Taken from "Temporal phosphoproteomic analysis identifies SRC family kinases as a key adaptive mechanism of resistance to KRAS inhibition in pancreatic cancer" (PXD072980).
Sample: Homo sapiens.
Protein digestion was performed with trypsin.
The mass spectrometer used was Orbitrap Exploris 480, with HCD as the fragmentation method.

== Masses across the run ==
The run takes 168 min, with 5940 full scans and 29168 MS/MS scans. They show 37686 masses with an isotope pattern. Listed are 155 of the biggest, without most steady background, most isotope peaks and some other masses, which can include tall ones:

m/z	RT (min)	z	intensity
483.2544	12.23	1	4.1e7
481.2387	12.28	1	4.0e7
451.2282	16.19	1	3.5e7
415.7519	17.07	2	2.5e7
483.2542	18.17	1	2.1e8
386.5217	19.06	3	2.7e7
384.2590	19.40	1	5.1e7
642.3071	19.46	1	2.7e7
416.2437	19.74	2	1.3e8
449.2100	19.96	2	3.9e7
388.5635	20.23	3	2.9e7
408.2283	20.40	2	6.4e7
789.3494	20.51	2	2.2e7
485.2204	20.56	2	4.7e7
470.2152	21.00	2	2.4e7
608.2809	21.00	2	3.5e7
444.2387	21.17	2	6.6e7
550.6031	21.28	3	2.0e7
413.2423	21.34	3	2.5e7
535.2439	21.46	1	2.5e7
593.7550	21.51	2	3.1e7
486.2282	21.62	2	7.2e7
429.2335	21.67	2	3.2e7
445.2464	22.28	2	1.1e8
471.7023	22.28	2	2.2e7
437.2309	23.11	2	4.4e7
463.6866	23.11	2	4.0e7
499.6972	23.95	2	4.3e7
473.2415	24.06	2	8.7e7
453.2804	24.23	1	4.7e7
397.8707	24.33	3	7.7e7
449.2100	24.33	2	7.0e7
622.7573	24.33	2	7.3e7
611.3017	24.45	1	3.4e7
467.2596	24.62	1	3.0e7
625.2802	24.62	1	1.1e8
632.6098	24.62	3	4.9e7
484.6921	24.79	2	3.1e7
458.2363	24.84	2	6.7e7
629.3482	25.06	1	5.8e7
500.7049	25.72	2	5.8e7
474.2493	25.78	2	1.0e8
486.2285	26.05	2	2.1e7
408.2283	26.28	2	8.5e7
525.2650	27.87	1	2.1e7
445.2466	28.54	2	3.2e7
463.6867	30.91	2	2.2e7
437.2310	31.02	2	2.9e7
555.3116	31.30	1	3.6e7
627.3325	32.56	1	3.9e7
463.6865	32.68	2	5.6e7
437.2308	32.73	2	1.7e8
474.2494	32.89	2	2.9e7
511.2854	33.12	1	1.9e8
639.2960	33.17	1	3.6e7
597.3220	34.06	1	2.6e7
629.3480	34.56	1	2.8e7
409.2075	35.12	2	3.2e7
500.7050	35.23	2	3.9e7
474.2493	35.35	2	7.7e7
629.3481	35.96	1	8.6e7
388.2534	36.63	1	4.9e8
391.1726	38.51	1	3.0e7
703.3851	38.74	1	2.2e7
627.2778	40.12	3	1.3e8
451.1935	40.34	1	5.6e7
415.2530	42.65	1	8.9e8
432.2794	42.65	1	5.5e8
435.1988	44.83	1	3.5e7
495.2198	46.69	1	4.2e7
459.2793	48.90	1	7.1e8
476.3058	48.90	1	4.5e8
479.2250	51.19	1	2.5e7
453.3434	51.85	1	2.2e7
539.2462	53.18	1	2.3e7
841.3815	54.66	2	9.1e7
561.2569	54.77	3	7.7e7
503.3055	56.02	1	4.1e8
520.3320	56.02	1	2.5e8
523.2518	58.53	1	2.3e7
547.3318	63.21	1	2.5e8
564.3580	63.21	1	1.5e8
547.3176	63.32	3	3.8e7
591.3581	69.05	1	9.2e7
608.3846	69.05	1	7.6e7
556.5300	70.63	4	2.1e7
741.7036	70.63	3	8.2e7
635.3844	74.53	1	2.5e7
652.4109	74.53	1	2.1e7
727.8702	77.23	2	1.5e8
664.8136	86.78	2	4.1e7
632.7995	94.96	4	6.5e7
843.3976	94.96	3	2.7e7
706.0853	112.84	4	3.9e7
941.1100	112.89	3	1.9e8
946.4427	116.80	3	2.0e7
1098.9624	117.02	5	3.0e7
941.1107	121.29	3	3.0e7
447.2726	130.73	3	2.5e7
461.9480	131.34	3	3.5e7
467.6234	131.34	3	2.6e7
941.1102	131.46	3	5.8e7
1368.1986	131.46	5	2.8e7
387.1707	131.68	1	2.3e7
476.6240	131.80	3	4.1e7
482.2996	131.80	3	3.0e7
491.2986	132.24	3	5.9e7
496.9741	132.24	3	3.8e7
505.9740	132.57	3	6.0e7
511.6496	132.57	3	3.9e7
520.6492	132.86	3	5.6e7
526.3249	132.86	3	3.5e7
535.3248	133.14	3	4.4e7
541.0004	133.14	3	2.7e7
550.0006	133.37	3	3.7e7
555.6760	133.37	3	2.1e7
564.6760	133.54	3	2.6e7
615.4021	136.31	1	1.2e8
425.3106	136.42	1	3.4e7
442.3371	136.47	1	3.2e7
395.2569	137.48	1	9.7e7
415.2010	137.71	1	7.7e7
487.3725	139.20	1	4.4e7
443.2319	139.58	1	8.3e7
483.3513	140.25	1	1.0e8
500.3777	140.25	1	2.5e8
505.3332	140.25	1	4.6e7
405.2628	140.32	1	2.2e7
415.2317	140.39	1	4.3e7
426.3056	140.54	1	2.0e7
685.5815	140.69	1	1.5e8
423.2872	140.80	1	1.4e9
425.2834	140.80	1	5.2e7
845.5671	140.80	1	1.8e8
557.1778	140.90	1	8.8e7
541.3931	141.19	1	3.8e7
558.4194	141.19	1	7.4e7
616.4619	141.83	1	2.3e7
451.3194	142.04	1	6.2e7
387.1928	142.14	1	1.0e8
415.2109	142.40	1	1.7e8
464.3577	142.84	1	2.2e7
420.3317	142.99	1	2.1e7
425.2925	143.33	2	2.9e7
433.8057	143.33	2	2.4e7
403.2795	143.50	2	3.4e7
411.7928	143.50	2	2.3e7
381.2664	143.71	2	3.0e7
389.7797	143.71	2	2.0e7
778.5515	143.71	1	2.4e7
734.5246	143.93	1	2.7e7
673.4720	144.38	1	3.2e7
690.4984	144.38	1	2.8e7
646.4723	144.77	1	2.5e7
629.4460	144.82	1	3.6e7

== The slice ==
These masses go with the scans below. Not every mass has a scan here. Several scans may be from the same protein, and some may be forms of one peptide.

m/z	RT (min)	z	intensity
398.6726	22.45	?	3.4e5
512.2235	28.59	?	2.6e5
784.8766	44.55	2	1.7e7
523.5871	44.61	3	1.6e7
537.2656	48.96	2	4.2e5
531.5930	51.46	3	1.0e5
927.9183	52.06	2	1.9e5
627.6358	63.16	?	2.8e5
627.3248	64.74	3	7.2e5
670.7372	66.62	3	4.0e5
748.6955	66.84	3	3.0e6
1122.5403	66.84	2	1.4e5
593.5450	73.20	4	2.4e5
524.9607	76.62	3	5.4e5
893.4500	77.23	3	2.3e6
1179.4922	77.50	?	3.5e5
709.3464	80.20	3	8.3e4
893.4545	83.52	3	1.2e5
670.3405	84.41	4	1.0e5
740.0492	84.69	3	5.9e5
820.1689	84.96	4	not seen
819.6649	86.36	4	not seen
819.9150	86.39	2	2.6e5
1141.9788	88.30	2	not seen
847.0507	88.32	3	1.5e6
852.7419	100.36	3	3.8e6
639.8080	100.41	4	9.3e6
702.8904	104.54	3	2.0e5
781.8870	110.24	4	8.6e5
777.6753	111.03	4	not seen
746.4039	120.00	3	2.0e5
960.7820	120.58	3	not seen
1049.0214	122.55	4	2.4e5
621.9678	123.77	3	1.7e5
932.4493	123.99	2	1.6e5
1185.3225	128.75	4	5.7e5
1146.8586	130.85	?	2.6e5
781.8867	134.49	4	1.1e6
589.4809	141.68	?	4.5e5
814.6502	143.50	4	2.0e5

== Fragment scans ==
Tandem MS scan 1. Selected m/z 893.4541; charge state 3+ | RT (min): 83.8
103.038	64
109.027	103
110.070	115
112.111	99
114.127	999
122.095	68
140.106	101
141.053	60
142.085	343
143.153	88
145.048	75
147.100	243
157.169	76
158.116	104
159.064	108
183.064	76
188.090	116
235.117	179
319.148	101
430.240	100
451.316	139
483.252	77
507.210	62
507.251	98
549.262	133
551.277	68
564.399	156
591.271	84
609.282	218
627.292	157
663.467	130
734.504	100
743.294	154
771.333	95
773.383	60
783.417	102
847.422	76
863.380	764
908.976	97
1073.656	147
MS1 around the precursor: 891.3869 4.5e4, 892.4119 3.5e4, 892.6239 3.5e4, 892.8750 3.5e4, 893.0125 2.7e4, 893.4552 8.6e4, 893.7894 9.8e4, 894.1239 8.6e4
Proposed sequence: (tmtpro)-TY(ph)VDPHTYEDPNQAVLK(tmtpro) - very likely, 85%
Annotation: 451.316 (y(1)); 564.399 (y(2)); 663.467 (y(3)); 734.504 (y(4)); 1073.656 (y(7)); 863.380 (b(4)); 743.294 (internal-PHTYED); 110.070 (immonium H)

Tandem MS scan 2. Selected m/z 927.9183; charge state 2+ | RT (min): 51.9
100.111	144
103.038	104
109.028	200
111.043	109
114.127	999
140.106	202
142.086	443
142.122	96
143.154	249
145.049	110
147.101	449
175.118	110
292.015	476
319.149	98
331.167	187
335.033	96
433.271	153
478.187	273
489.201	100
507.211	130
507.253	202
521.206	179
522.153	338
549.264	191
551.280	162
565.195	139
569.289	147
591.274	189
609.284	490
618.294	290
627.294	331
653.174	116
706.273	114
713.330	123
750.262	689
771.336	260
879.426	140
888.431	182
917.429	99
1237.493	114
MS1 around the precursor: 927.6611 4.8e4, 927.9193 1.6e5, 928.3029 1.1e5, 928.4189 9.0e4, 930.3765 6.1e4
Proposed sequence: (tmtpro)-QADEEMTGY(ph)VATR - toss-up, 55%
Annotation: 175.118 (y(1)); 433.271 (b(1))

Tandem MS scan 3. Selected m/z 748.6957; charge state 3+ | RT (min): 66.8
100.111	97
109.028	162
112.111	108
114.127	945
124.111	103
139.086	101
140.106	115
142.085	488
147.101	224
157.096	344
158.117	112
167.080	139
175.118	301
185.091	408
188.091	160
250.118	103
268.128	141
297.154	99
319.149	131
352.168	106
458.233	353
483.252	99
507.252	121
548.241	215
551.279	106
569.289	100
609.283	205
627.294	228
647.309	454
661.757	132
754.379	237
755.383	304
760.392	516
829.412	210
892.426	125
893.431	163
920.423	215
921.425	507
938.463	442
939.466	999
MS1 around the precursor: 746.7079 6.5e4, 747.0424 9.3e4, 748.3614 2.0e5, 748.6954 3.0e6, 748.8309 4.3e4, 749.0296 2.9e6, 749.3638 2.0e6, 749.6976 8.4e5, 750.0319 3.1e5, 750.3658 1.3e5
Proposed sequence: (tmtpro)-Y(ph)VLC(cam)PSTTPSPAQPADR - near certain, 99%
Annotation: 175.118 (y(1)); 458.233 (y(4)); 754.379 (y(7)); 938.463 (y(9)); 548.241 (b(1)); 647.309 (b(2)); 760.392 (b(3)); 920.423 (b(4)); 892.426 (a(4)); 297.154 (internal-PAQ)

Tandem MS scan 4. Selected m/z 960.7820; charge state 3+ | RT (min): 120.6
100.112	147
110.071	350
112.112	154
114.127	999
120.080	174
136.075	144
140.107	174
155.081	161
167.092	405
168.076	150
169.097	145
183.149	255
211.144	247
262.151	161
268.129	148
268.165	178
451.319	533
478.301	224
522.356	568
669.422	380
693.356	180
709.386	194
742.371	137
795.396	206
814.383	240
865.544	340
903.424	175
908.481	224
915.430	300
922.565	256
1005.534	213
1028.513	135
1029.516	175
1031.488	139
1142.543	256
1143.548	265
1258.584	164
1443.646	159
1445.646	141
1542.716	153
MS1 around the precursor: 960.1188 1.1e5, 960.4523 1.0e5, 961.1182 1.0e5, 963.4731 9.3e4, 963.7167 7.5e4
Proposed sequence: unassigned

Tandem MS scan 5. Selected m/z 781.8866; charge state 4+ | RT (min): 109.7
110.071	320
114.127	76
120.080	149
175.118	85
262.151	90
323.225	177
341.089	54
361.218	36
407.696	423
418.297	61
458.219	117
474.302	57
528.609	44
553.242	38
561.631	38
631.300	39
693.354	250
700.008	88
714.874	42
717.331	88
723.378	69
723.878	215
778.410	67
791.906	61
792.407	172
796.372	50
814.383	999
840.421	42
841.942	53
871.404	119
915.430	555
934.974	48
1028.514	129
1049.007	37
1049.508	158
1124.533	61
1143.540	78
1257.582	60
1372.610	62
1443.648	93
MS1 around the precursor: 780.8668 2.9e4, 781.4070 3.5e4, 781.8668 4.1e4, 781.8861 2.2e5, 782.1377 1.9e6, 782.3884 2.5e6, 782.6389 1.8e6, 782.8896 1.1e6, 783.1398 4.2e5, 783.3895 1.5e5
Proposed sequence: (tmtpro)-DFSPK(tmtpro)NVIY(ph)DDSSQYLIM(ox)ER - toss-up, 45%; else (tmtpro)-DFS(ph)PK(tmtpro)NVIYDDSSQYLIM(ox)ER - long shot, 10%
The doubt is over which residue is modified.
Annotation for the first candidate: 175.118 (y(1)); 840.421 (y(6)); 1257.582 (y(10)); 1372.610 (y(11)); 1124.533 (y(9)-H2O); 120.080 (immonium F)

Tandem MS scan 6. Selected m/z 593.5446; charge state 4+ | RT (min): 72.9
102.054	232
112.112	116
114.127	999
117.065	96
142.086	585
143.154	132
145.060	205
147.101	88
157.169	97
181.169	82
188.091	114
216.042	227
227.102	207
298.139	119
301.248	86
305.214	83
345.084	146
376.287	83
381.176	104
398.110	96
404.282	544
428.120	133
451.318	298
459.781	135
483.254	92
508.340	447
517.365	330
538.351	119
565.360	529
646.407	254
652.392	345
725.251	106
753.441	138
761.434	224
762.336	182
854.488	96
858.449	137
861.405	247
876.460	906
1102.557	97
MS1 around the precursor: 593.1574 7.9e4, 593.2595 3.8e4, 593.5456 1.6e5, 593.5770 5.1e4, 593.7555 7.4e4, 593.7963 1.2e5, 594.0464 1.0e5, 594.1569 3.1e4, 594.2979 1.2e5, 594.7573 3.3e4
Proposed sequence: (tmtpro)-VLEDDPEATY(ph)TTSGGK(tmtpro) - toss-up, 60%; else (tmtpro)-VLEDDPEAT(ph)YTTSGGK(tmtpro) - toss-up, 40%
The doubt is over which residue is modified.
Annotation for the first candidate: 451.318 (y(1)); 508.340 (y(2)); 565.360 (y(3)); 652.392 (y(4)); 753.441 (y(5)); 854.488 (y(6)); 404.282 (b(1)); 517.365 (b(2)); 646.407 (b(3)); 761.434 (b(4)); 876.460 (b(5)); 1102.557 (b(7)); 858.449 (b(5)-H2O); 376.287 (a(1)); 117.065 (internal-SG-CO); 145.060 (internal-SG); 227.102 (internal-PE); 298.139 (internal-PEA); 345.084 (internal-TY(ph)); 102.054 (immonium E); 216.042 (immonium Y(ph)); 305.214 (cleaved tag)

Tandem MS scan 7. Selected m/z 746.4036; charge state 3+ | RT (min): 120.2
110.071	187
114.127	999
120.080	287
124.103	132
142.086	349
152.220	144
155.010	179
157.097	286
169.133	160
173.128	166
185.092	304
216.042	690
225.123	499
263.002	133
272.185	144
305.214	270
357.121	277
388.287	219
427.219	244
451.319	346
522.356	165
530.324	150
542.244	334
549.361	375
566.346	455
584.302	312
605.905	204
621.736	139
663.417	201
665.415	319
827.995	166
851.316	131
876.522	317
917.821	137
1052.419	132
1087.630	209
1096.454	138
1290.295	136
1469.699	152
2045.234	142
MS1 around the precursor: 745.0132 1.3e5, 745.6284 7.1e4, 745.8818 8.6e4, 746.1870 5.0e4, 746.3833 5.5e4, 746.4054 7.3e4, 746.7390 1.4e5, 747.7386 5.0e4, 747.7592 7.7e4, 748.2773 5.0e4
Proposed sequence: (ac)-SLY(ph)PSLEDLK(tmtpro)VDK(tmtpro) - likely, 65%; else (ac)-S(ph)LYPSLEDLK(tmtpro)VDK(tmtpro) - long shot, 35%
The doubt is over which residue is modified.
Annotation for the first candidate: 451.319 (y(1)); 566.346 (y(2)); 665.415 (y(3)); 549.361 (y(4)++); 605.905 (y(5)++); 663.417 (y(6)++); 827.995 (y(9)++); 876.522 (y(10)++); 225.123 (b(2)-H2O); 427.219 (internal-PSLE); 542.244 (internal-PSLED); 216.042 (immonium Y(ph)); 305.214 (cleaved tag)

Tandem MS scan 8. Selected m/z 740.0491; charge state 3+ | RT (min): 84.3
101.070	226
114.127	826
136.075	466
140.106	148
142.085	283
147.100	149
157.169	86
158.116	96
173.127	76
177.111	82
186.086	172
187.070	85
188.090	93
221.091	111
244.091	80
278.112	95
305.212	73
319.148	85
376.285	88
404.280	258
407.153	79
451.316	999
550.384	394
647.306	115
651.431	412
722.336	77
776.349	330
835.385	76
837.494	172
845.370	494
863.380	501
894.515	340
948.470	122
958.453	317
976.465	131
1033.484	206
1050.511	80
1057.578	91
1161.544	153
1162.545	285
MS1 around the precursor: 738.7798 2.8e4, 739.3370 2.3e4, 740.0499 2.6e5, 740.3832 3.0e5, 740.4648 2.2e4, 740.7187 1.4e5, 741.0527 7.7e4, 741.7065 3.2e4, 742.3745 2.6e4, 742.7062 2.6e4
Proposed sequence: (tmtpro)-VY(ph)ESIGQYGGETVK(tmtpro) - near certain, 99%
Annotation: 451.316 (y(1)); 550.384 (y(2)); 651.431 (y(3)); 837.494 (y(5)); 894.515 (y(6)); 1057.578 (y(7)); 404.280 (b(1)); 647.306 (b(2)); 776.349 (b(3)); 863.380 (b(4)); 976.465 (b(5)); 1033.484 (b(6)); 1161.544 (b(7)); 845.370 (b(4)-H2O); 958.453 (b(5)-H2O); 376.285 (a(1)); 835.385 (a(4)); 948.470 (a(5)); 186.086 (internal-GQ); 187.070 (internal-GE); 221.091 (internal-YG); 244.091 (internal-GGE); 278.112 (internal-YGG); 407.153 (internal-YGGE); 101.070 (immonium Q); 136.075 (immonium Y); 305.212 (cleaved tag)

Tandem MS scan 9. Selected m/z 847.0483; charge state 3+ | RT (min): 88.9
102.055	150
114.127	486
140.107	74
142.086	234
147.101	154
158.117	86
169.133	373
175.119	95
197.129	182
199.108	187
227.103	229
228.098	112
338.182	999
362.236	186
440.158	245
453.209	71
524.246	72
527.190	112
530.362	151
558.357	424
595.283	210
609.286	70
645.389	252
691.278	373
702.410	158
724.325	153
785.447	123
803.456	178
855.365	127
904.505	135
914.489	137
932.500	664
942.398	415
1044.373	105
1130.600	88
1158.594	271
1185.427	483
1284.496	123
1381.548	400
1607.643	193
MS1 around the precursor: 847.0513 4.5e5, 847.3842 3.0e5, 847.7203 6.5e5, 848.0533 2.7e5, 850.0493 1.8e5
Proposed sequence: (tmtpro)-GPVSGTEPEPVY(ph)SMEAADYR - near certain, 99%
Annotation: 175.119 (y(1)); 338.182 (y(2)); 453.209 (y(3)); 524.246 (y(4)); 595.283 (y(5)); 724.325 (y(6)); 855.365 (y(7)); 942.398 (y(8)); 1185.427 (y(9)); 1284.496 (y(10)); 1381.548 (y(11)); 691.278 (y(11)++); 1607.643 (y(13)); 362.236 (b(1)); 558.357 (b(3)); 645.389 (b(4)); 702.410 (b(5)); 803.456 (b(6)); 932.500 (b(7)); 1158.594 (b(9)); 785.447 (b(6)-H2O); 914.489 (b(7)-H2O); 530.362 (a(3)); 904.505 (a(7)); 1130.600 (a(9)); 169.133 (internal-PV-CO); 197.129 (internal-PV); 199.108 (internal-EP-CO); 227.103 (internal-EP); 440.158 (internal-PVY(ph)); 527.190 (internal-PVY(ph)S); 102.055 (immonium E)

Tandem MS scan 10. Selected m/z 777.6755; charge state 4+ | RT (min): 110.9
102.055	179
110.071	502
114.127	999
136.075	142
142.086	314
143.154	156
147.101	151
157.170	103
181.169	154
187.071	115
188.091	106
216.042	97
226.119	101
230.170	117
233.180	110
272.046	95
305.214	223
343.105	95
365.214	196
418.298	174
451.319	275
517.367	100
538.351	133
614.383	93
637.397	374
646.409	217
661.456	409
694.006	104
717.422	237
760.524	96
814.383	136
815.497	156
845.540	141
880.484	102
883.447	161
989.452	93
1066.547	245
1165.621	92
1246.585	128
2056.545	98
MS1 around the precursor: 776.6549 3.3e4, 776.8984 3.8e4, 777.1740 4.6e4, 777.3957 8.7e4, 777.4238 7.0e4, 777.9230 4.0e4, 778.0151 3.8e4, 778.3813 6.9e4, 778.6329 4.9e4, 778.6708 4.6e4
Proposed sequence: (tmtpro)-LLDIDETEY(ph)HADGGK(tmtpro)VPIK(tmtpro) as its M+2 isotope - likely, 80%; else (tmtpro)-LLDIDET(ph)EYHADGGK(tmtpro)VPIK(tmtpro) as its M+2 isotope - long shot, 5%
The doubt is over which residue is modified.
Annotation for the first candidate: 451.319 (y(1)); 661.456 (y(3)); 760.524 (y(4)); 815.497 (y(10)++); 418.298 (b(1)); 646.409 (b(3)); 102.055 (immonium E); 110.071 (immonium H); 136.075 (immonium Y); 216.042 (immonium Y(ph)); 305.214 (cleaved tag)

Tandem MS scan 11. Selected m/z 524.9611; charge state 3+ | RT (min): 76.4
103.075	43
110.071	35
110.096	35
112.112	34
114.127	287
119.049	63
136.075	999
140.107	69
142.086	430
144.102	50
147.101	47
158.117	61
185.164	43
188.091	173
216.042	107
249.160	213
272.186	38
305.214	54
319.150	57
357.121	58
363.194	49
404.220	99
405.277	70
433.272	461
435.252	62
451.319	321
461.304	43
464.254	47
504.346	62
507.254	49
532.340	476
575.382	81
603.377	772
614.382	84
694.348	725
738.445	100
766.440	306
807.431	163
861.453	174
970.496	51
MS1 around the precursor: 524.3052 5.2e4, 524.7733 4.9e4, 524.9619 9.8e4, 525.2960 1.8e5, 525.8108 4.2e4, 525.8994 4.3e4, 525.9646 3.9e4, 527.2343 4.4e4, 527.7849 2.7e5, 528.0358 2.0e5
Proposed sequence: (tmtpro)-QVAYIY(ph)K(tmtpro) - near certain, 99%
Annotation: 451.319 (y(1)); 694.348 (y(2)); 807.431 (y(3)); 404.220 (y(3)++); 970.496 (y(4)); 433.272 (b(1)); 532.340 (b(2)); 603.377 (b(3)); 766.440 (b(4)); 405.277 (a(1)); 504.346 (a(2)); 575.382 (a(3)); 738.445 (a(4)); 357.121 (internal-IY(ph)); 136.075 (immonium Y); 216.042 (immonium Y(ph)); 305.214 (cleaved tag)

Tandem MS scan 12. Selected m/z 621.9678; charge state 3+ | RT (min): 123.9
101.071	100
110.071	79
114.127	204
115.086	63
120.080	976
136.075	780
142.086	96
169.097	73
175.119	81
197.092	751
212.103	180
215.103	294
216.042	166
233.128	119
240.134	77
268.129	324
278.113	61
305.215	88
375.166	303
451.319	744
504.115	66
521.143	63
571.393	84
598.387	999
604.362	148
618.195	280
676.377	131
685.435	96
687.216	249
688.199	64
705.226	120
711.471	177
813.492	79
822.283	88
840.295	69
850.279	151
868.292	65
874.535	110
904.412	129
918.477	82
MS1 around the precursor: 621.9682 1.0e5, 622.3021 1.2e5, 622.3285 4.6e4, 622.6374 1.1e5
Proposed sequence: (ac)-ATAPYNY(ph)SYIFK(tmtpro) - toss-up, 45%; else (ac)-ATAPY(ph)NYSYIFK(tmtpro) - long shot, 30%; else (ac)-ATAPYNYS(ph)YIFK(tmtpro) - long shot, 10%
The doubt is over which residue is modified.
Annotation for the first candidate: 451.319 (y(1)); 598.387 (y(2)); 711.471 (y(3)); 874.535 (y(4)); 215.103 (b(2)); 197.092 (b(2)-H2O); 268.129 (b(3)-H2O); 169.097 (internal-AP); 278.113 (internal-YN); 375.166 (internal-PYN); 521.143 (internal-YNY(ph)); 618.195 (internal-PYNY(ph)); 705.226 (internal-PYNY(ph)S); 868.292 (internal-PYNY(ph)SY); 120.080 (immonium F); 136.075 (immonium Y); 216.042 (immonium Y(ph)); 305.215 (cleaved tag)

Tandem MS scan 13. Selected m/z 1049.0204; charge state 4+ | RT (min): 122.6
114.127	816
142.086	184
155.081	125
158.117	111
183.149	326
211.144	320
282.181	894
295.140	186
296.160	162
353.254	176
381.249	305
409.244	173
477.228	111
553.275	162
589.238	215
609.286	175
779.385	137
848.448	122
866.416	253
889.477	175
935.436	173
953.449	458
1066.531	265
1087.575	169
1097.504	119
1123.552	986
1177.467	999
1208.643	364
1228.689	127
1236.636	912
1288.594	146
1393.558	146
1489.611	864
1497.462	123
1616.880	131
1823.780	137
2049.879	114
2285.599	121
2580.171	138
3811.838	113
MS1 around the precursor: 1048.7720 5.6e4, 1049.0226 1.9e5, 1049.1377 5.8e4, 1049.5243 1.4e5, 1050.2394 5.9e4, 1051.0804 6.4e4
Proposed sequence: (tmtpro)-ENSGSSSIGIPIAVPTPSPPTIGPAAPGSAPGSQY(ph)GTMTR as its M+1 isotope - very likely, 90%
Annotation: 1177.467 (y(10)); 589.238 (y(10)++); 1489.611 (y(14)); 1097.504 (y(22)++); 1288.594 (y(26)++); 779.385 (b(5)); 866.416 (b(6)); 953.449 (b(7)); 1066.531 (b(8)); 1123.552 (b(9)); 1236.636 (b(10)); 1616.880 (b(14)); 935.436 (b(7)-H2O); 1208.643 (a(10)); 155.081 (internal-GP); 183.149 (internal-IP-CO); 211.144 (internal-IP); 282.181 (internal-PIA); 296.160 (internal-PTP); 381.249 (internal-IGIP); 409.244 (internal-PPTI)

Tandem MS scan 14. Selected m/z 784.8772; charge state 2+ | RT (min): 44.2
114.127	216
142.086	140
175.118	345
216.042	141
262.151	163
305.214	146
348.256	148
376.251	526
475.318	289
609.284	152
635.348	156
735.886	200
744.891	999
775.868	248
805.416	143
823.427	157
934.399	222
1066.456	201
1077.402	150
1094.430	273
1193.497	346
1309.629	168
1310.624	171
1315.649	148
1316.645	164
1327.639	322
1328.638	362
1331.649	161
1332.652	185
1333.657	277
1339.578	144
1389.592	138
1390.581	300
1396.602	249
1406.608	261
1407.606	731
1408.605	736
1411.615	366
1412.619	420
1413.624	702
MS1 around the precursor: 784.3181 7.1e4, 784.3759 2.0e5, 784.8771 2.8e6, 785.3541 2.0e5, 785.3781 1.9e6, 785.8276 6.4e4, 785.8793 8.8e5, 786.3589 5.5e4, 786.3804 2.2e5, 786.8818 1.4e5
Proposed sequence: (tmtpro)-AVC(cam)STY(ph)LQSR - near certain, 99%
Annotation: 175.118 (y(1)); 262.151 (y(2)); 934.399 (y(7)); 1094.430 (y(8)); 1193.497 (y(9)); 376.251 (b(1)); 475.318 (b(2)); 635.348 (b(3)); 823.427 (b(5)); 1066.456 (b(6)); 1077.402 (y(8)-NH3); 805.416 (b(5)-H2O); 348.256 (a(1)); 735.886 (p-H3PO4++); 775.868 (p-H2O++); 216.042 (immonium Y(ph)); 305.214 (cleaved tag)

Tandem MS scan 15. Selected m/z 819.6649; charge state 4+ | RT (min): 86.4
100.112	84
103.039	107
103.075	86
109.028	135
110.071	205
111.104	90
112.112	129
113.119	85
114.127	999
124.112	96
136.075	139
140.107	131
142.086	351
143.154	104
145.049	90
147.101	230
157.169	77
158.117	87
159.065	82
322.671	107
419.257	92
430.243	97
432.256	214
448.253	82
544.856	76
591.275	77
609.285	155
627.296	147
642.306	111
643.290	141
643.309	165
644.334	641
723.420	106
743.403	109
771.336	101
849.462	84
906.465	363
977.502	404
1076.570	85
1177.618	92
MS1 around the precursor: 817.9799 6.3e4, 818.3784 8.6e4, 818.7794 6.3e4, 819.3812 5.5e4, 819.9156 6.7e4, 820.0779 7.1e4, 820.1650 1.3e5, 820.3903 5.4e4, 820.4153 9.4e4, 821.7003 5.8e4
Proposed sequence: (tmtpro)-K(tmtpro)THIQDNHDGTY(ph)TVAYVPDVTGR - likely, 75%; else (tmtpro)-K(tmtpro)THIQDNHDGT(ph)YTVAYVPDVTGR - long shot, 15%
The doubt is over which residue is modified.
Annotation for the first candidate: 432.256 (y(4)); 644.334 (y(6)); 322.671 (y(6)++); 743.403 (y(7)); 906.465 (y(8)); 977.502 (y(9)); 1076.570 (y(10)); 1177.618 (y(11)); 544.856 (b(4)++); 723.420 (b(7)++); 849.462 (b(9)++); 110.071 (immonium H); 136.075 (immonium Y)

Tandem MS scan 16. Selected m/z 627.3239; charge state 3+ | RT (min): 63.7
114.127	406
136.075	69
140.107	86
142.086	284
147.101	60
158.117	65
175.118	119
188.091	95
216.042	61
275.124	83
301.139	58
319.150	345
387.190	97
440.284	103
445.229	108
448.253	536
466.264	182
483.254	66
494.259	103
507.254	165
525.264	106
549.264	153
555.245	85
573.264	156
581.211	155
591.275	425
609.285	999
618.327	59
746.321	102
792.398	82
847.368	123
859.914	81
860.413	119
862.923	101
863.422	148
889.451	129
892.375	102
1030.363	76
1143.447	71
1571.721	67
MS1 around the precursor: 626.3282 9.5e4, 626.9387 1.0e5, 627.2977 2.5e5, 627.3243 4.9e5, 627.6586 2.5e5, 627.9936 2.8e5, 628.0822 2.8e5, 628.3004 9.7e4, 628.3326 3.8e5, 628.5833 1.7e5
Proposed sequence: (tmtpro)-K(tmtpro)IYNGDYY(ph)R - toss-up, 50%; else (tmtpro)-K(tmtpro)IYNGDY(ph)YR - toss-up, 40%
The doubt is over which residue is modified.
Annotation for the first candidate: 175.118 (y(1)); 581.211 (y(3)); 1030.363 (y(7)); 1143.447 (y(8)); 136.075 (immonium Y); 216.042 (immonium Y(ph))

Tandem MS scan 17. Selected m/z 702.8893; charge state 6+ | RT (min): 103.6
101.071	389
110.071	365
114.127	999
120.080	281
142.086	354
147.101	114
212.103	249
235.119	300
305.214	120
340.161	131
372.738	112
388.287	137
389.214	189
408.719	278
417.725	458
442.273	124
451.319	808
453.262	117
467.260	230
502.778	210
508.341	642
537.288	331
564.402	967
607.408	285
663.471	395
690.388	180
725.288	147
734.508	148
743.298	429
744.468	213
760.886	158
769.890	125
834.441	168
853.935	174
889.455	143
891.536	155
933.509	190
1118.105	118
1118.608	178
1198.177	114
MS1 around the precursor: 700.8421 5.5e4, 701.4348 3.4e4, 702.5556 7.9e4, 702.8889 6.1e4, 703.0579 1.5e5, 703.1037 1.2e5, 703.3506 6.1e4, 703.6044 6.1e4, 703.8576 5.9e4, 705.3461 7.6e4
Proposed sequence: (tmtpro)-SEQLK(tmtpro)PLK(tmtpro)TY(ph)VDPHTYEDPNQAVLK(tmtpro) as its M+2 isotope - toss-up, 45%; else (tmtpro)-SEQLK(tmtpro)PLK(tmtpro)TYVDPHTY(ph)EDPNQAVLK(tmtpro) as its M+2 isotope - long shot, 10%
The doubt is over which residue is modified.
Annotation for the first candidate: 451.319 (y(1)); 564.402 (y(2)); 663.471 (y(3)); 734.508 (y(4)); 1198.177 (b(12)++); 340.161 (internal-PNQ); 743.298 (internal-PHTYED); 101.071 (immonium Q); 110.071 (immonium H); 305.214 (cleaved tag)

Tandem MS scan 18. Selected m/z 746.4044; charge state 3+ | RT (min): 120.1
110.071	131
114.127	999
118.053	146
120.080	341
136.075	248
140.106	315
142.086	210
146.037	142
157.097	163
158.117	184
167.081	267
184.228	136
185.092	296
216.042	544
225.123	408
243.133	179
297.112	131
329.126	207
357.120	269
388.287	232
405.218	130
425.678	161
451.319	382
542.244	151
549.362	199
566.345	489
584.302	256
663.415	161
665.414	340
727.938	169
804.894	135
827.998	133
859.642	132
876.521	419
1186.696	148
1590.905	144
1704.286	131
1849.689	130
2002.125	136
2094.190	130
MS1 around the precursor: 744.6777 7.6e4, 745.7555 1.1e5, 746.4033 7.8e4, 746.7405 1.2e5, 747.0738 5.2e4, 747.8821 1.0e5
Proposed sequence: (ac)-SLY(ph)PSLEDLK(tmtpro)VDK(tmtpro) - very likely, 95%
Annotation: 451.319 (y(1)); 566.345 (y(2)); 665.414 (y(3)); 549.362 (y(4)++); 663.415 (y(6)++); 727.938 (y(7)++); 827.998 (y(9)++); 876.521 (y(10)++); 243.133 (b(2)); 225.123 (b(2)-H2O); 542.244 (internal-PSLED); 136.075 (immonium Y); 216.042 (immonium Y(ph))

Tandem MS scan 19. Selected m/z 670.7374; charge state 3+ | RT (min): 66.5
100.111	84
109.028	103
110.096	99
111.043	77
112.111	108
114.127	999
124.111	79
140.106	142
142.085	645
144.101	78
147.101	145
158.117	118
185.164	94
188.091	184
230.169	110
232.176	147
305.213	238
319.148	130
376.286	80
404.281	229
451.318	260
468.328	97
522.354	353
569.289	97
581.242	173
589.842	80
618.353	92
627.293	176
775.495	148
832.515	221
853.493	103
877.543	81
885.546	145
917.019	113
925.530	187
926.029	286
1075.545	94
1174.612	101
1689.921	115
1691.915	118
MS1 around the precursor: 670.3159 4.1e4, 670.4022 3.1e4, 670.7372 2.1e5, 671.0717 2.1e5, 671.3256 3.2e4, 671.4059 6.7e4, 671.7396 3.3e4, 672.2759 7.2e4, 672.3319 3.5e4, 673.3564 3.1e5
Proposed sequence: (tmtpro)-VK(tmtpro)VY(ph)GPGVAK(tmtpro) - near certain, 99%
Annotation: 451.318 (y(1)); 522.354 (y(2)); 775.495 (y(5)); 832.515 (y(6)); 1075.545 (y(7)); 1174.612 (y(8)); 404.281 (b(1)); 468.328 (b(3)++); 589.842 (b(4)++); 618.353 (b(5)++); 376.286 (a(1)); 305.213 (cleaved tag)

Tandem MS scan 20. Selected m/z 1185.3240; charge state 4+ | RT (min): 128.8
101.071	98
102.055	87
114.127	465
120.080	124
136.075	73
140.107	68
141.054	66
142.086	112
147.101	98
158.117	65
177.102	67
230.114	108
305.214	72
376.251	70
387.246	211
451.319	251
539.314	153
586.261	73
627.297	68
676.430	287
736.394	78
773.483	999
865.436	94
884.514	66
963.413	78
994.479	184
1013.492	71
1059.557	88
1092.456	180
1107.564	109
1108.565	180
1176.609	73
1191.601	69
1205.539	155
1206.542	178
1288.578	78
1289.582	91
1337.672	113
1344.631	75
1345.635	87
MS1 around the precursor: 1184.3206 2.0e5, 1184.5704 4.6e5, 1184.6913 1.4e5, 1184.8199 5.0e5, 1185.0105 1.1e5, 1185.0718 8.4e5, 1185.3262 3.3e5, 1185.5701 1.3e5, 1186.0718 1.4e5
Proposed sequence: (tmtpro)-FLSTY(ph)DGAETLC(cam)LEDIYTENVLEVWADVGM(ox)AGPPQK(tmtpro) as its M+2 isotope - toss-up, 50%; else (tmtpro)-FLSTYDGAETLC(cam)LEDIY(ph)TENVLEVWADVGM(ox)AGPPQK(tmtpro) as its M+2 isotope - long shot, 5%
The doubt is over which residue is modified.
Annotation for the first candidate: 451.319 (y(1)); 676.430 (y(3)); 773.483 (y(4)); 387.246 (y(4)++); 884.514 (y(6)-NH3); 101.071 (immonium Q); 102.055 (immonium E); 120.080 (immonium F); 136.075 (immonium Y); 305.214 (cleaved tag)

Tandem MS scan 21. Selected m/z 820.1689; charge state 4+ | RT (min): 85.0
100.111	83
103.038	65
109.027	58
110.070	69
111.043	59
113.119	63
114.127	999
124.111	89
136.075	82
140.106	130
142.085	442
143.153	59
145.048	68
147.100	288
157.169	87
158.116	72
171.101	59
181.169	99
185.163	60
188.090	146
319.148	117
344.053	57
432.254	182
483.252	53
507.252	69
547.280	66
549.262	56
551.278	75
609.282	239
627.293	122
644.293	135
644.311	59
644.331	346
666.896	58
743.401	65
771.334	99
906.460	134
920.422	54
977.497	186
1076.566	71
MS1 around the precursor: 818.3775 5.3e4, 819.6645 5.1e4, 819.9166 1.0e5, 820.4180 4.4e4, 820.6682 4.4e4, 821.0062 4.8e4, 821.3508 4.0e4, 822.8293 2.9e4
Proposed sequence: (tmtpro)-K(tmtpro)THIQDNHDGTY(ph)TVAYVPDVTGR as its M+2 isotope - likely, 70%; else (tmtpro)-K(tmtpro)THIQDNHDGTYT(ph)VAYVPDVTGR as its M+2 isotope - long shot, 10%; else (tmtpro)-K(tmtpro)T(ph)HIQDNHDGTYTVAYVPDVTGR as its M+2 isotope - long shot, 5%; else (tmtpro)-K(tmtpro)THIQDNHDGT(ph)YTVAYVPDVTGR as its M+2 isotope - long shot, 5%
The doubt is over which residue is modified.
Annotation for the first candidate: 432.254 (y(4)); 547.280 (y(5)); 644.331 (y(6)); 743.401 (y(7)); 906.460 (y(8)); 977.497 (y(9)); 1076.566 (y(10)); 110.070 (immonium H); 136.075 (immonium Y)

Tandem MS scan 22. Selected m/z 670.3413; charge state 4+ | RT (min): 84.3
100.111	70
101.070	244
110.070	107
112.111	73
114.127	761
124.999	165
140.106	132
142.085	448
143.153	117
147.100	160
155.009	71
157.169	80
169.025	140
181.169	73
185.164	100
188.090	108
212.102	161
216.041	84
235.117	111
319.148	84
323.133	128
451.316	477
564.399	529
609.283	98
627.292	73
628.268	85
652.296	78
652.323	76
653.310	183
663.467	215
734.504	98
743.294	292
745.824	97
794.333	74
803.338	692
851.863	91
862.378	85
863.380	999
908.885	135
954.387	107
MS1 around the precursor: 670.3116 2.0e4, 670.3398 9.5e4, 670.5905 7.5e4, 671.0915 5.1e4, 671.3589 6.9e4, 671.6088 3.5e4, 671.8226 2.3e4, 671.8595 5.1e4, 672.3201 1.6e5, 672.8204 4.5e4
Same neutral mass as scan 1, at another charge. Shared peaks include scan 1's b(4), y(1), y(2), y(3) and y(4).
Proposed sequence: (tmtpro)-TY(ph)VDPHTYEDPNQAVLK(tmtpro) - near certain, 99%
Annotation: 451.316 (y(1)); 564.399 (y(2)); 663.467 (y(3)); 734.504 (y(4)); 863.380 (b(4)); 745.824 (b(9)++); 803.338 (b(10)++); 851.863 (b(11)++); 908.885 (b(12)++); 794.333 (b(10)-H2O++); 212.102 (internal-PN); 235.117 (internal-PH); 628.268 (internal-PHTYE); 743.294 (internal-PHTYED); 101.070 (immonium Q); 110.070 (immonium H); 216.041 (immonium Y(ph))

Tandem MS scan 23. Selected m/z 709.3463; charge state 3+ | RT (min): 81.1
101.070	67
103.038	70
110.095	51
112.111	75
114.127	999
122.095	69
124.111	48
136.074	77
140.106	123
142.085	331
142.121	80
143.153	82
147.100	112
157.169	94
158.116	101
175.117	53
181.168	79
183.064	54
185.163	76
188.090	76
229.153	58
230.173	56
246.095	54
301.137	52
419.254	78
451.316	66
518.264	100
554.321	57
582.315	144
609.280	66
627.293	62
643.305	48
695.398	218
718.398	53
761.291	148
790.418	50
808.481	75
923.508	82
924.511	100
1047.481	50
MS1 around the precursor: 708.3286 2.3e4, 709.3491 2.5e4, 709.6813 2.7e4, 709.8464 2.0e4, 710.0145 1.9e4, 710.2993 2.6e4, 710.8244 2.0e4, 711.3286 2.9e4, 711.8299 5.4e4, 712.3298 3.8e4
Proposed sequence: (tmtpro)-NYILDQTNVY(ph)GSAQR - near certain, 99%
Annotation: 175.117 (y(1)); 518.264 (y(5)); 761.291 (y(6)); 419.254 (b(1)); 582.315 (b(2)); 695.398 (b(3)); 808.481 (b(4)); 923.508 (b(5)); 554.321 (a(2)); 101.070 (immonium Q); 136.074 (immonium Y)

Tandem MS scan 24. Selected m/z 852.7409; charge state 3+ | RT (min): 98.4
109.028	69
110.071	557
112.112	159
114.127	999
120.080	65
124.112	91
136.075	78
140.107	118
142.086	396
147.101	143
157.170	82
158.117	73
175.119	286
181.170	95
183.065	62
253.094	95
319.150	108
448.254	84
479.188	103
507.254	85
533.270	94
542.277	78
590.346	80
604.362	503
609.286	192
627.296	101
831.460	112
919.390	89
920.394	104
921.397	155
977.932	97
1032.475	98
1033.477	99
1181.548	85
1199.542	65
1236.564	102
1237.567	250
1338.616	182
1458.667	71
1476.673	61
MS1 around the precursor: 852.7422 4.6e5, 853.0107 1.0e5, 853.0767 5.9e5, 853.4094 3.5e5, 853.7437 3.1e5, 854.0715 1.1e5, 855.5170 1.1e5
Proposed sequence: (tmtpro)-IADPEHDHTGFLTEY(ph)VATR - very likely, 90%
Annotation: 175.119 (y(1)); 919.390 (y(7)); 1032.475 (y(8)); 1236.564 (y(10)); 604.362 (b(3)); 479.188 (internal-DPEH); 110.071 (immonium H); 120.080 (immonium F); 136.075 (immonium Y); 920.394 (y(7) iso1); 1033.477 (y(8) iso1)

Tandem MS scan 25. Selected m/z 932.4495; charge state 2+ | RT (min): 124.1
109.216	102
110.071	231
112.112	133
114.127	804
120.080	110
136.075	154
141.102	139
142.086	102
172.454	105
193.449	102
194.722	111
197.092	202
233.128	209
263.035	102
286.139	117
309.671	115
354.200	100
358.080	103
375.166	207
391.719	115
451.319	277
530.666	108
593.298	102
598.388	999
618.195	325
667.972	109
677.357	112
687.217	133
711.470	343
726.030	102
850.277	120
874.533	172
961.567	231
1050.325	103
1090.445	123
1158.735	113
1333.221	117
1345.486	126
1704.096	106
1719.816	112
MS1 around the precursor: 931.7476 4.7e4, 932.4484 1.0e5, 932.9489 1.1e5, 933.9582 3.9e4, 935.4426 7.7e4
Proposed sequence: (ac)-ATAPY(ph)NYSYIFK(tmtpro) - toss-up, 55%; else (ac)-ATAPYNY(ph)SYIFK(tmtpro) - toss-up, 40%
The doubt is over which residue is modified.
Annotation for the first candidate: 451.319 (y(1)); 598.388 (y(2)); 711.470 (y(3)); 874.533 (y(4)); 961.567 (y(5)); 286.139 (b(3)); 197.092 (b(2)-H2O); 618.195 (internal-PY(ph)NY); 120.080 (immonium F); 136.075 (immonium Y)

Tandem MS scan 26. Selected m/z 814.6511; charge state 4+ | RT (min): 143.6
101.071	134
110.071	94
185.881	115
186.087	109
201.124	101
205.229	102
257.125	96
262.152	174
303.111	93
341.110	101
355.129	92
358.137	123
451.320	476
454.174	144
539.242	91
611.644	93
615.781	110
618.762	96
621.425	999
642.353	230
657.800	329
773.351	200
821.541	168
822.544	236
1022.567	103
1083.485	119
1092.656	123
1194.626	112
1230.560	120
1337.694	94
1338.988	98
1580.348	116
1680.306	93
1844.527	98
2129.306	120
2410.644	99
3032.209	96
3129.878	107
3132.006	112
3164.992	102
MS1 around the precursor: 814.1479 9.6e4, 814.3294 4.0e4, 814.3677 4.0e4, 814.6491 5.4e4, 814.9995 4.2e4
Proposed sequence: (tmtpro)-AHEPTY(ph)FTVDC(cam)AEAGQGDVSIGIK(tmtpro) as its M+2 isotope - very likely, 90%
Annotation: 451.320 (y(1)); 621.425 (y(3)); 821.541 (y(5)); 1092.656 (y(8)); 642.353 (b(3)); 1083.485 (b(6)); 1230.560 (b(7)); 615.781 (b(7)++); 773.351 (b(10)++); 186.087 (internal-GQ); 201.124 (internal-TV); 257.125 (internal-AGQ); 358.137 (internal-GQGD); 101.071 (immonium Q); 110.071 (immonium H); 822.544 (y(5) iso1)

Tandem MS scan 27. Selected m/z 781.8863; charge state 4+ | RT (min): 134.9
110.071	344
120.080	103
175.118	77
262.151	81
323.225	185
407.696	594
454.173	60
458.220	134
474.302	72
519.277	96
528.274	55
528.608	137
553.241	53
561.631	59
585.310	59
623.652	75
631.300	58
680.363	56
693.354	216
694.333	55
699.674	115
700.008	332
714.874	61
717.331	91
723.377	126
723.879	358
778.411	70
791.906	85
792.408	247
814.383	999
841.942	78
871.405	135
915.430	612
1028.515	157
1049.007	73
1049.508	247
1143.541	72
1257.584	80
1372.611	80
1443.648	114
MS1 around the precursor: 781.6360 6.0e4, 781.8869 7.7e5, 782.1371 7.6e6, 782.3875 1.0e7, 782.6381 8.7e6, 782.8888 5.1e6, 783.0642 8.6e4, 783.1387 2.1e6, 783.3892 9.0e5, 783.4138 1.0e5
Proposed sequence: (tmtpro)-DFSPK(tmtpro)NVIY(ph)DDSSQYLIM(ox)ER - toss-up, 45%; else (tmtpro)-DFSPK(tmtpro)NVIYDDSSQY(ph)LIM(ox)ER - long shot, 10%; else (tmtpro)-DFS(ph)PK(tmtpro)NVIYDDSSQYLIM(ox)ER - long shot, 5%
The doubt is over which residue is modified.
Annotation for the first candidate: 175.118 (y(1)); 1257.584 (y(10)); 1372.611 (y(11)); 120.080 (immonium F)

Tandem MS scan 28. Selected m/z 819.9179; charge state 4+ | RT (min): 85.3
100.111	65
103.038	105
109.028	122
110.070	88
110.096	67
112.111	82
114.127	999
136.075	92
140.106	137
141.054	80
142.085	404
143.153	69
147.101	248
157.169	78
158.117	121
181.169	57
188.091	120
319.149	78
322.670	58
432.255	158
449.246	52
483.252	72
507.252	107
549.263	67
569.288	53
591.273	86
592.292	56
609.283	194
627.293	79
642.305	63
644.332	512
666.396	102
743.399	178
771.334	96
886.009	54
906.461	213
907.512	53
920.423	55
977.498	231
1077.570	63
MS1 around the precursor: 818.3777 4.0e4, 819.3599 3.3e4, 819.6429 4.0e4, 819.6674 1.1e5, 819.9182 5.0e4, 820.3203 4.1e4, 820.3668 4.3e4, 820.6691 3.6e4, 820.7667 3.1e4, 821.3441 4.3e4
Proposed sequence: (tmtpro)-K(tmtpro)THIQDNHDGTY(ph)TVAYVPDVTGR as its M+1 isotope - likely, 75%; else (tmtpro)-K(tmtpro)THIQDNHDGTYT(ph)VAYVPDVTGR as its M+1 isotope - long shot, 5%
The doubt is over which residue is modified.
Annotation for the first candidate: 432.255 (y(4)); 644.332 (y(6)); 322.670 (y(6)++); 743.399 (y(7)); 906.461 (y(8)); 977.498 (y(9)); 666.396 (b(6)++); 110.070 (immonium H); 136.075 (immonium Y)

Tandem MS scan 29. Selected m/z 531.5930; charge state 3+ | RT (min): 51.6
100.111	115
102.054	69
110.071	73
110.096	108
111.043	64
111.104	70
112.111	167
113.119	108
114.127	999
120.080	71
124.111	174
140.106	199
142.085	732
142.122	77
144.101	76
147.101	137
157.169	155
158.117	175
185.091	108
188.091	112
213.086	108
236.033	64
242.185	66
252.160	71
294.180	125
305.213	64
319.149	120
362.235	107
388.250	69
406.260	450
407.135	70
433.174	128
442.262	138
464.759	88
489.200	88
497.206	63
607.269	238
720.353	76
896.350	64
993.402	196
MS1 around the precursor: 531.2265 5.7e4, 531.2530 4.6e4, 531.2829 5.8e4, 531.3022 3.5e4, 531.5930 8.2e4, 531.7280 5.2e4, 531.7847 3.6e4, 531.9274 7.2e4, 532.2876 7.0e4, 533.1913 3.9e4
Proposed sequence: (tmtpro)-TPPPYSVY(ph)ER - likely, 75%; else (tmtpro)-TPPPY(ph)SVYER - long shot, 15%
The doubt is over which residue is modified.
Annotation for the first candidate: 896.350 (y(6)); 993.402 (y(7)); 497.206 (y(7)++); 406.260 (b(1)); 102.054 (immonium E); 305.213 (cleaved tag)

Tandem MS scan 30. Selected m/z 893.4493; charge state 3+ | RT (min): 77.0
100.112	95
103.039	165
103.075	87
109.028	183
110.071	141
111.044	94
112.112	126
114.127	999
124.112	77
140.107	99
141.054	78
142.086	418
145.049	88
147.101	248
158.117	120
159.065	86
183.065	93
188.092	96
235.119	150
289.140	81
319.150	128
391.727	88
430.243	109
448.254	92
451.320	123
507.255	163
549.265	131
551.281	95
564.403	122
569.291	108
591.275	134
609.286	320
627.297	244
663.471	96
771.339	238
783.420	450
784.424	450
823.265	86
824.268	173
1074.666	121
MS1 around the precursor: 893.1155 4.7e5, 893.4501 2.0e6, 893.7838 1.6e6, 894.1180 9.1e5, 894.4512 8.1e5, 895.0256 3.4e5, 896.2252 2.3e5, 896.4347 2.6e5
The same neutral mass as scan 22, at another charge, but 7 min earlier. A modification may sit on another residue here, which would move the fragments between the two sites. Recurring here: that scan's y(1), y(2) and y(3).
Proposed sequence: (tmtpro)-TYVDPHTY(ph)EDPNQAVLK(tmtpro) - likely, 80%; else (tmtpro)-TYVDPHT(ph)YEDPNQAVLK(tmtpro) - long shot, 5%
The doubt is over which residue is modified.
Annotation for the first candidate: 451.320 (y(1)); 564.403 (y(2)); 663.471 (y(3)); 783.420 (b(4)); 110.071 (immonium H); 784.424 (b(4) iso1)

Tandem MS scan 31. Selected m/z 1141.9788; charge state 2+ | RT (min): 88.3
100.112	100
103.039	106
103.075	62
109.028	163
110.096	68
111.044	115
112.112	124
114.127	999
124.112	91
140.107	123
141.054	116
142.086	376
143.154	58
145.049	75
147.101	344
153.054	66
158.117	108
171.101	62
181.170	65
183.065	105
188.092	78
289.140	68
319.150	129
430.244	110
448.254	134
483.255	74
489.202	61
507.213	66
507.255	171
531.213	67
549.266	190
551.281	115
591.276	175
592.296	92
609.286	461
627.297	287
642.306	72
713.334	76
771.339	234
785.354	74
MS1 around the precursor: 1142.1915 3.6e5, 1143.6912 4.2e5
Proposed sequence: none found

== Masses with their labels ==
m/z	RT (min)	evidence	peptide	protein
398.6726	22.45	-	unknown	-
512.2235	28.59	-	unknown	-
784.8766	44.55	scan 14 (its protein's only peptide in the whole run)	(tmtpro)-AVC(cam)STY(ph)LQSR	HIPK1 (or a close relative) (rests on one peptide)
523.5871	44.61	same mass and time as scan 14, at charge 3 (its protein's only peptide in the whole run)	(tmtpro)-AVC(cam)STY(ph)LQSR	HIPK1 (or a close relative) (rests on one peptide)
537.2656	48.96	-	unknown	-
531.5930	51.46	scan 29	(tmtpro)-TPPPYSVY(ph)ER (site uncertain)	DOCK4
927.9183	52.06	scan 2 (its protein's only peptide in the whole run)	(tmtpro)-QADEEMTGY(ph)VATR (uncertain)	MAPK11, if the peptide is right (rests on one peptide)
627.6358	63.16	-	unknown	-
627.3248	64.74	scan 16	(tmtpro)-K(tmtpro)IYNGDYY(ph)R (site uncertain)	AXL
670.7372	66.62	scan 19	(tmtpro)-VK(tmtpro)VY(ph)GPGVAK(tmtpro)	FLNA
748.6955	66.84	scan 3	(tmtpro)-Y(ph)VLC(cam)PSTTPSPAQPADR	AXL
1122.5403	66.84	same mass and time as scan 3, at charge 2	(tmtpro)-Y(ph)VLC(cam)PSTTPSPAQPADR	AXL
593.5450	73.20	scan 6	(tmtpro)-VLEDDPEATY(ph)TTSGGK(tmtpro) (site uncertain)	EPHA2
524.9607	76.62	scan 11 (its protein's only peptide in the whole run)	(tmtpro)-QVAYIY(ph)K(tmtpro)	CAP1 (rests on one peptide)
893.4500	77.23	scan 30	(tmtpro)-TYVDPHTY(ph)EDPNQAVLK(tmtpro) (site uncertain)	EPHA2
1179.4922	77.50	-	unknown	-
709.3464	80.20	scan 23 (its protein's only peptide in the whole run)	(tmtpro)-NYILDQTNVY(ph)GSAQR	HNRNPUL1 (rests on one peptide)
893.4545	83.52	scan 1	(tmtpro)-TY(ph)VDPHTYEDPNQAVLK(tmtpro)	EPHA2
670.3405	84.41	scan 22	(tmtpro)-TY(ph)VDPHTYEDPNQAVLK(tmtpro)	EPHA2
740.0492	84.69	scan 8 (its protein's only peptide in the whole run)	(tmtpro)-VY(ph)ESIGQYGGETVK(tmtpro)	PALS1 (rests on one peptide)
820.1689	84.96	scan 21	(tmtpro)-K(tmtpro)THIQDNHDGTY(ph)TVAYVPDVTGR as its M+2 isotope (site uncertain)	FLNA
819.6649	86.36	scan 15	(tmtpro)-K(tmtpro)THIQDNHDGTY(ph)TVAYVPDVTGR (site uncertain)	FLNA
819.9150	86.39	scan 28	(tmtpro)-K(tmtpro)THIQDNHDGTY(ph)TVAYVPDVTGR as its M+1 isotope (site uncertain)	FLNA
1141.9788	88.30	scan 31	unknown	-
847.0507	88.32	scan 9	(tmtpro)-GPVSGTEPEPVY(ph)SMEAADYR	CTTN
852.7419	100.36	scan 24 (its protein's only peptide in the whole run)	(tmtpro)-IADPEHDHTGFLTEY(ph)VATR	MAPK3 (rests on one peptide)
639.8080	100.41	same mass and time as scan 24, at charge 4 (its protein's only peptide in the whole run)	(tmtpro)-IADPEHDHTGFLTEY(ph)VATR	MAPK3 (rests on one peptide)
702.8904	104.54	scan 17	(tmtpro)-SEQLK(tmtpro)PLK(tmtpro)TY(ph)VDPHTYEDPNQAVLK(tmtpro) as its M+2 isotope (only a guess)	EPHA2, if the peptide is right
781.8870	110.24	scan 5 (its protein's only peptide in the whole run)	(tmtpro)-DFSPK(tmtpro)NVIY(ph)DDSSQYLIM(ox)ER (only a guess)	ZNF140, if the peptide is right (rests on one peptide)
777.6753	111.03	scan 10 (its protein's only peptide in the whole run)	(tmtpro)-LLDIDETEY(ph)HADGGK(tmtpro)VPIK(tmtpro) as its M+2 isotope (site uncertain)	ERBB2 (rests on one peptide)
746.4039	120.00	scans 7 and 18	(ac)-SLY(ph)PSLEDLK(tmtpro)VDK(tmtpro)	SDCBP
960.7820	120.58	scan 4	unknown	-
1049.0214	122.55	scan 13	(tmtpro)-ENSGSSSIGIPIAVPTPSPPTIGPAAPGSAPGSQY(ph)GTMTR as its M+1 isotope	ABI1
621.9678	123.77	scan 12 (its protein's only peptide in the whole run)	(ac)-ATAPYNY(ph)SYIFK(tmtpro) (site uncertain)	RAB14 (rests on one peptide)
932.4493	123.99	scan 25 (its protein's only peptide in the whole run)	(ac)-ATAPY(ph)NYSYIFK(tmtpro) (site uncertain)	RAB14 (rests on one peptide)
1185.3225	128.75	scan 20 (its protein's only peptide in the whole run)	(tmtpro)-FLSTY(ph)DGAETLC(cam)LEDIYTENVLEVWADVGM(ox)AGPPQK(tmtpro) as its M+2 isotope (only a guess)	NOD2, if the peptide is right (rests on one peptide)
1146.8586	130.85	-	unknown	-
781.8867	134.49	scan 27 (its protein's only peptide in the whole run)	(tmtpro)-DFSPK(tmtpro)NVIY(ph)DDSSQYLIM(ox)ER (only a guess)	ZNF140, if the peptide is right (rests on one peptide)
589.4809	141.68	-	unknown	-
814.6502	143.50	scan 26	(tmtpro)-AHEPTY(ph)FTVDC(cam)AEAGQGDVSIGIK(tmtpro) as its M+2 isotope	FLNA

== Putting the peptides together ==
- Scans 1, 6, 22 and 30: 2 peptides of Ephrin type-A receptor 2 (EPHA2, P29317). These scans cover residues 587-603 and 763-778 of its 976 residues. Scan 17 may belong here too.
- Scans 3 and 16: 2 peptides of Tyrosine-protein kinase receptor UFO (AXL, P30530). These scans cover residues 696-704 and 866-882 of its 894 residues.
- Scans 15, 19, 21, 26 and 28: 3 peptides of Filamin-A (FLNA, P21333). These scans cover residues 772-781, 786-809 and 1593-1615 of its 2647 residues.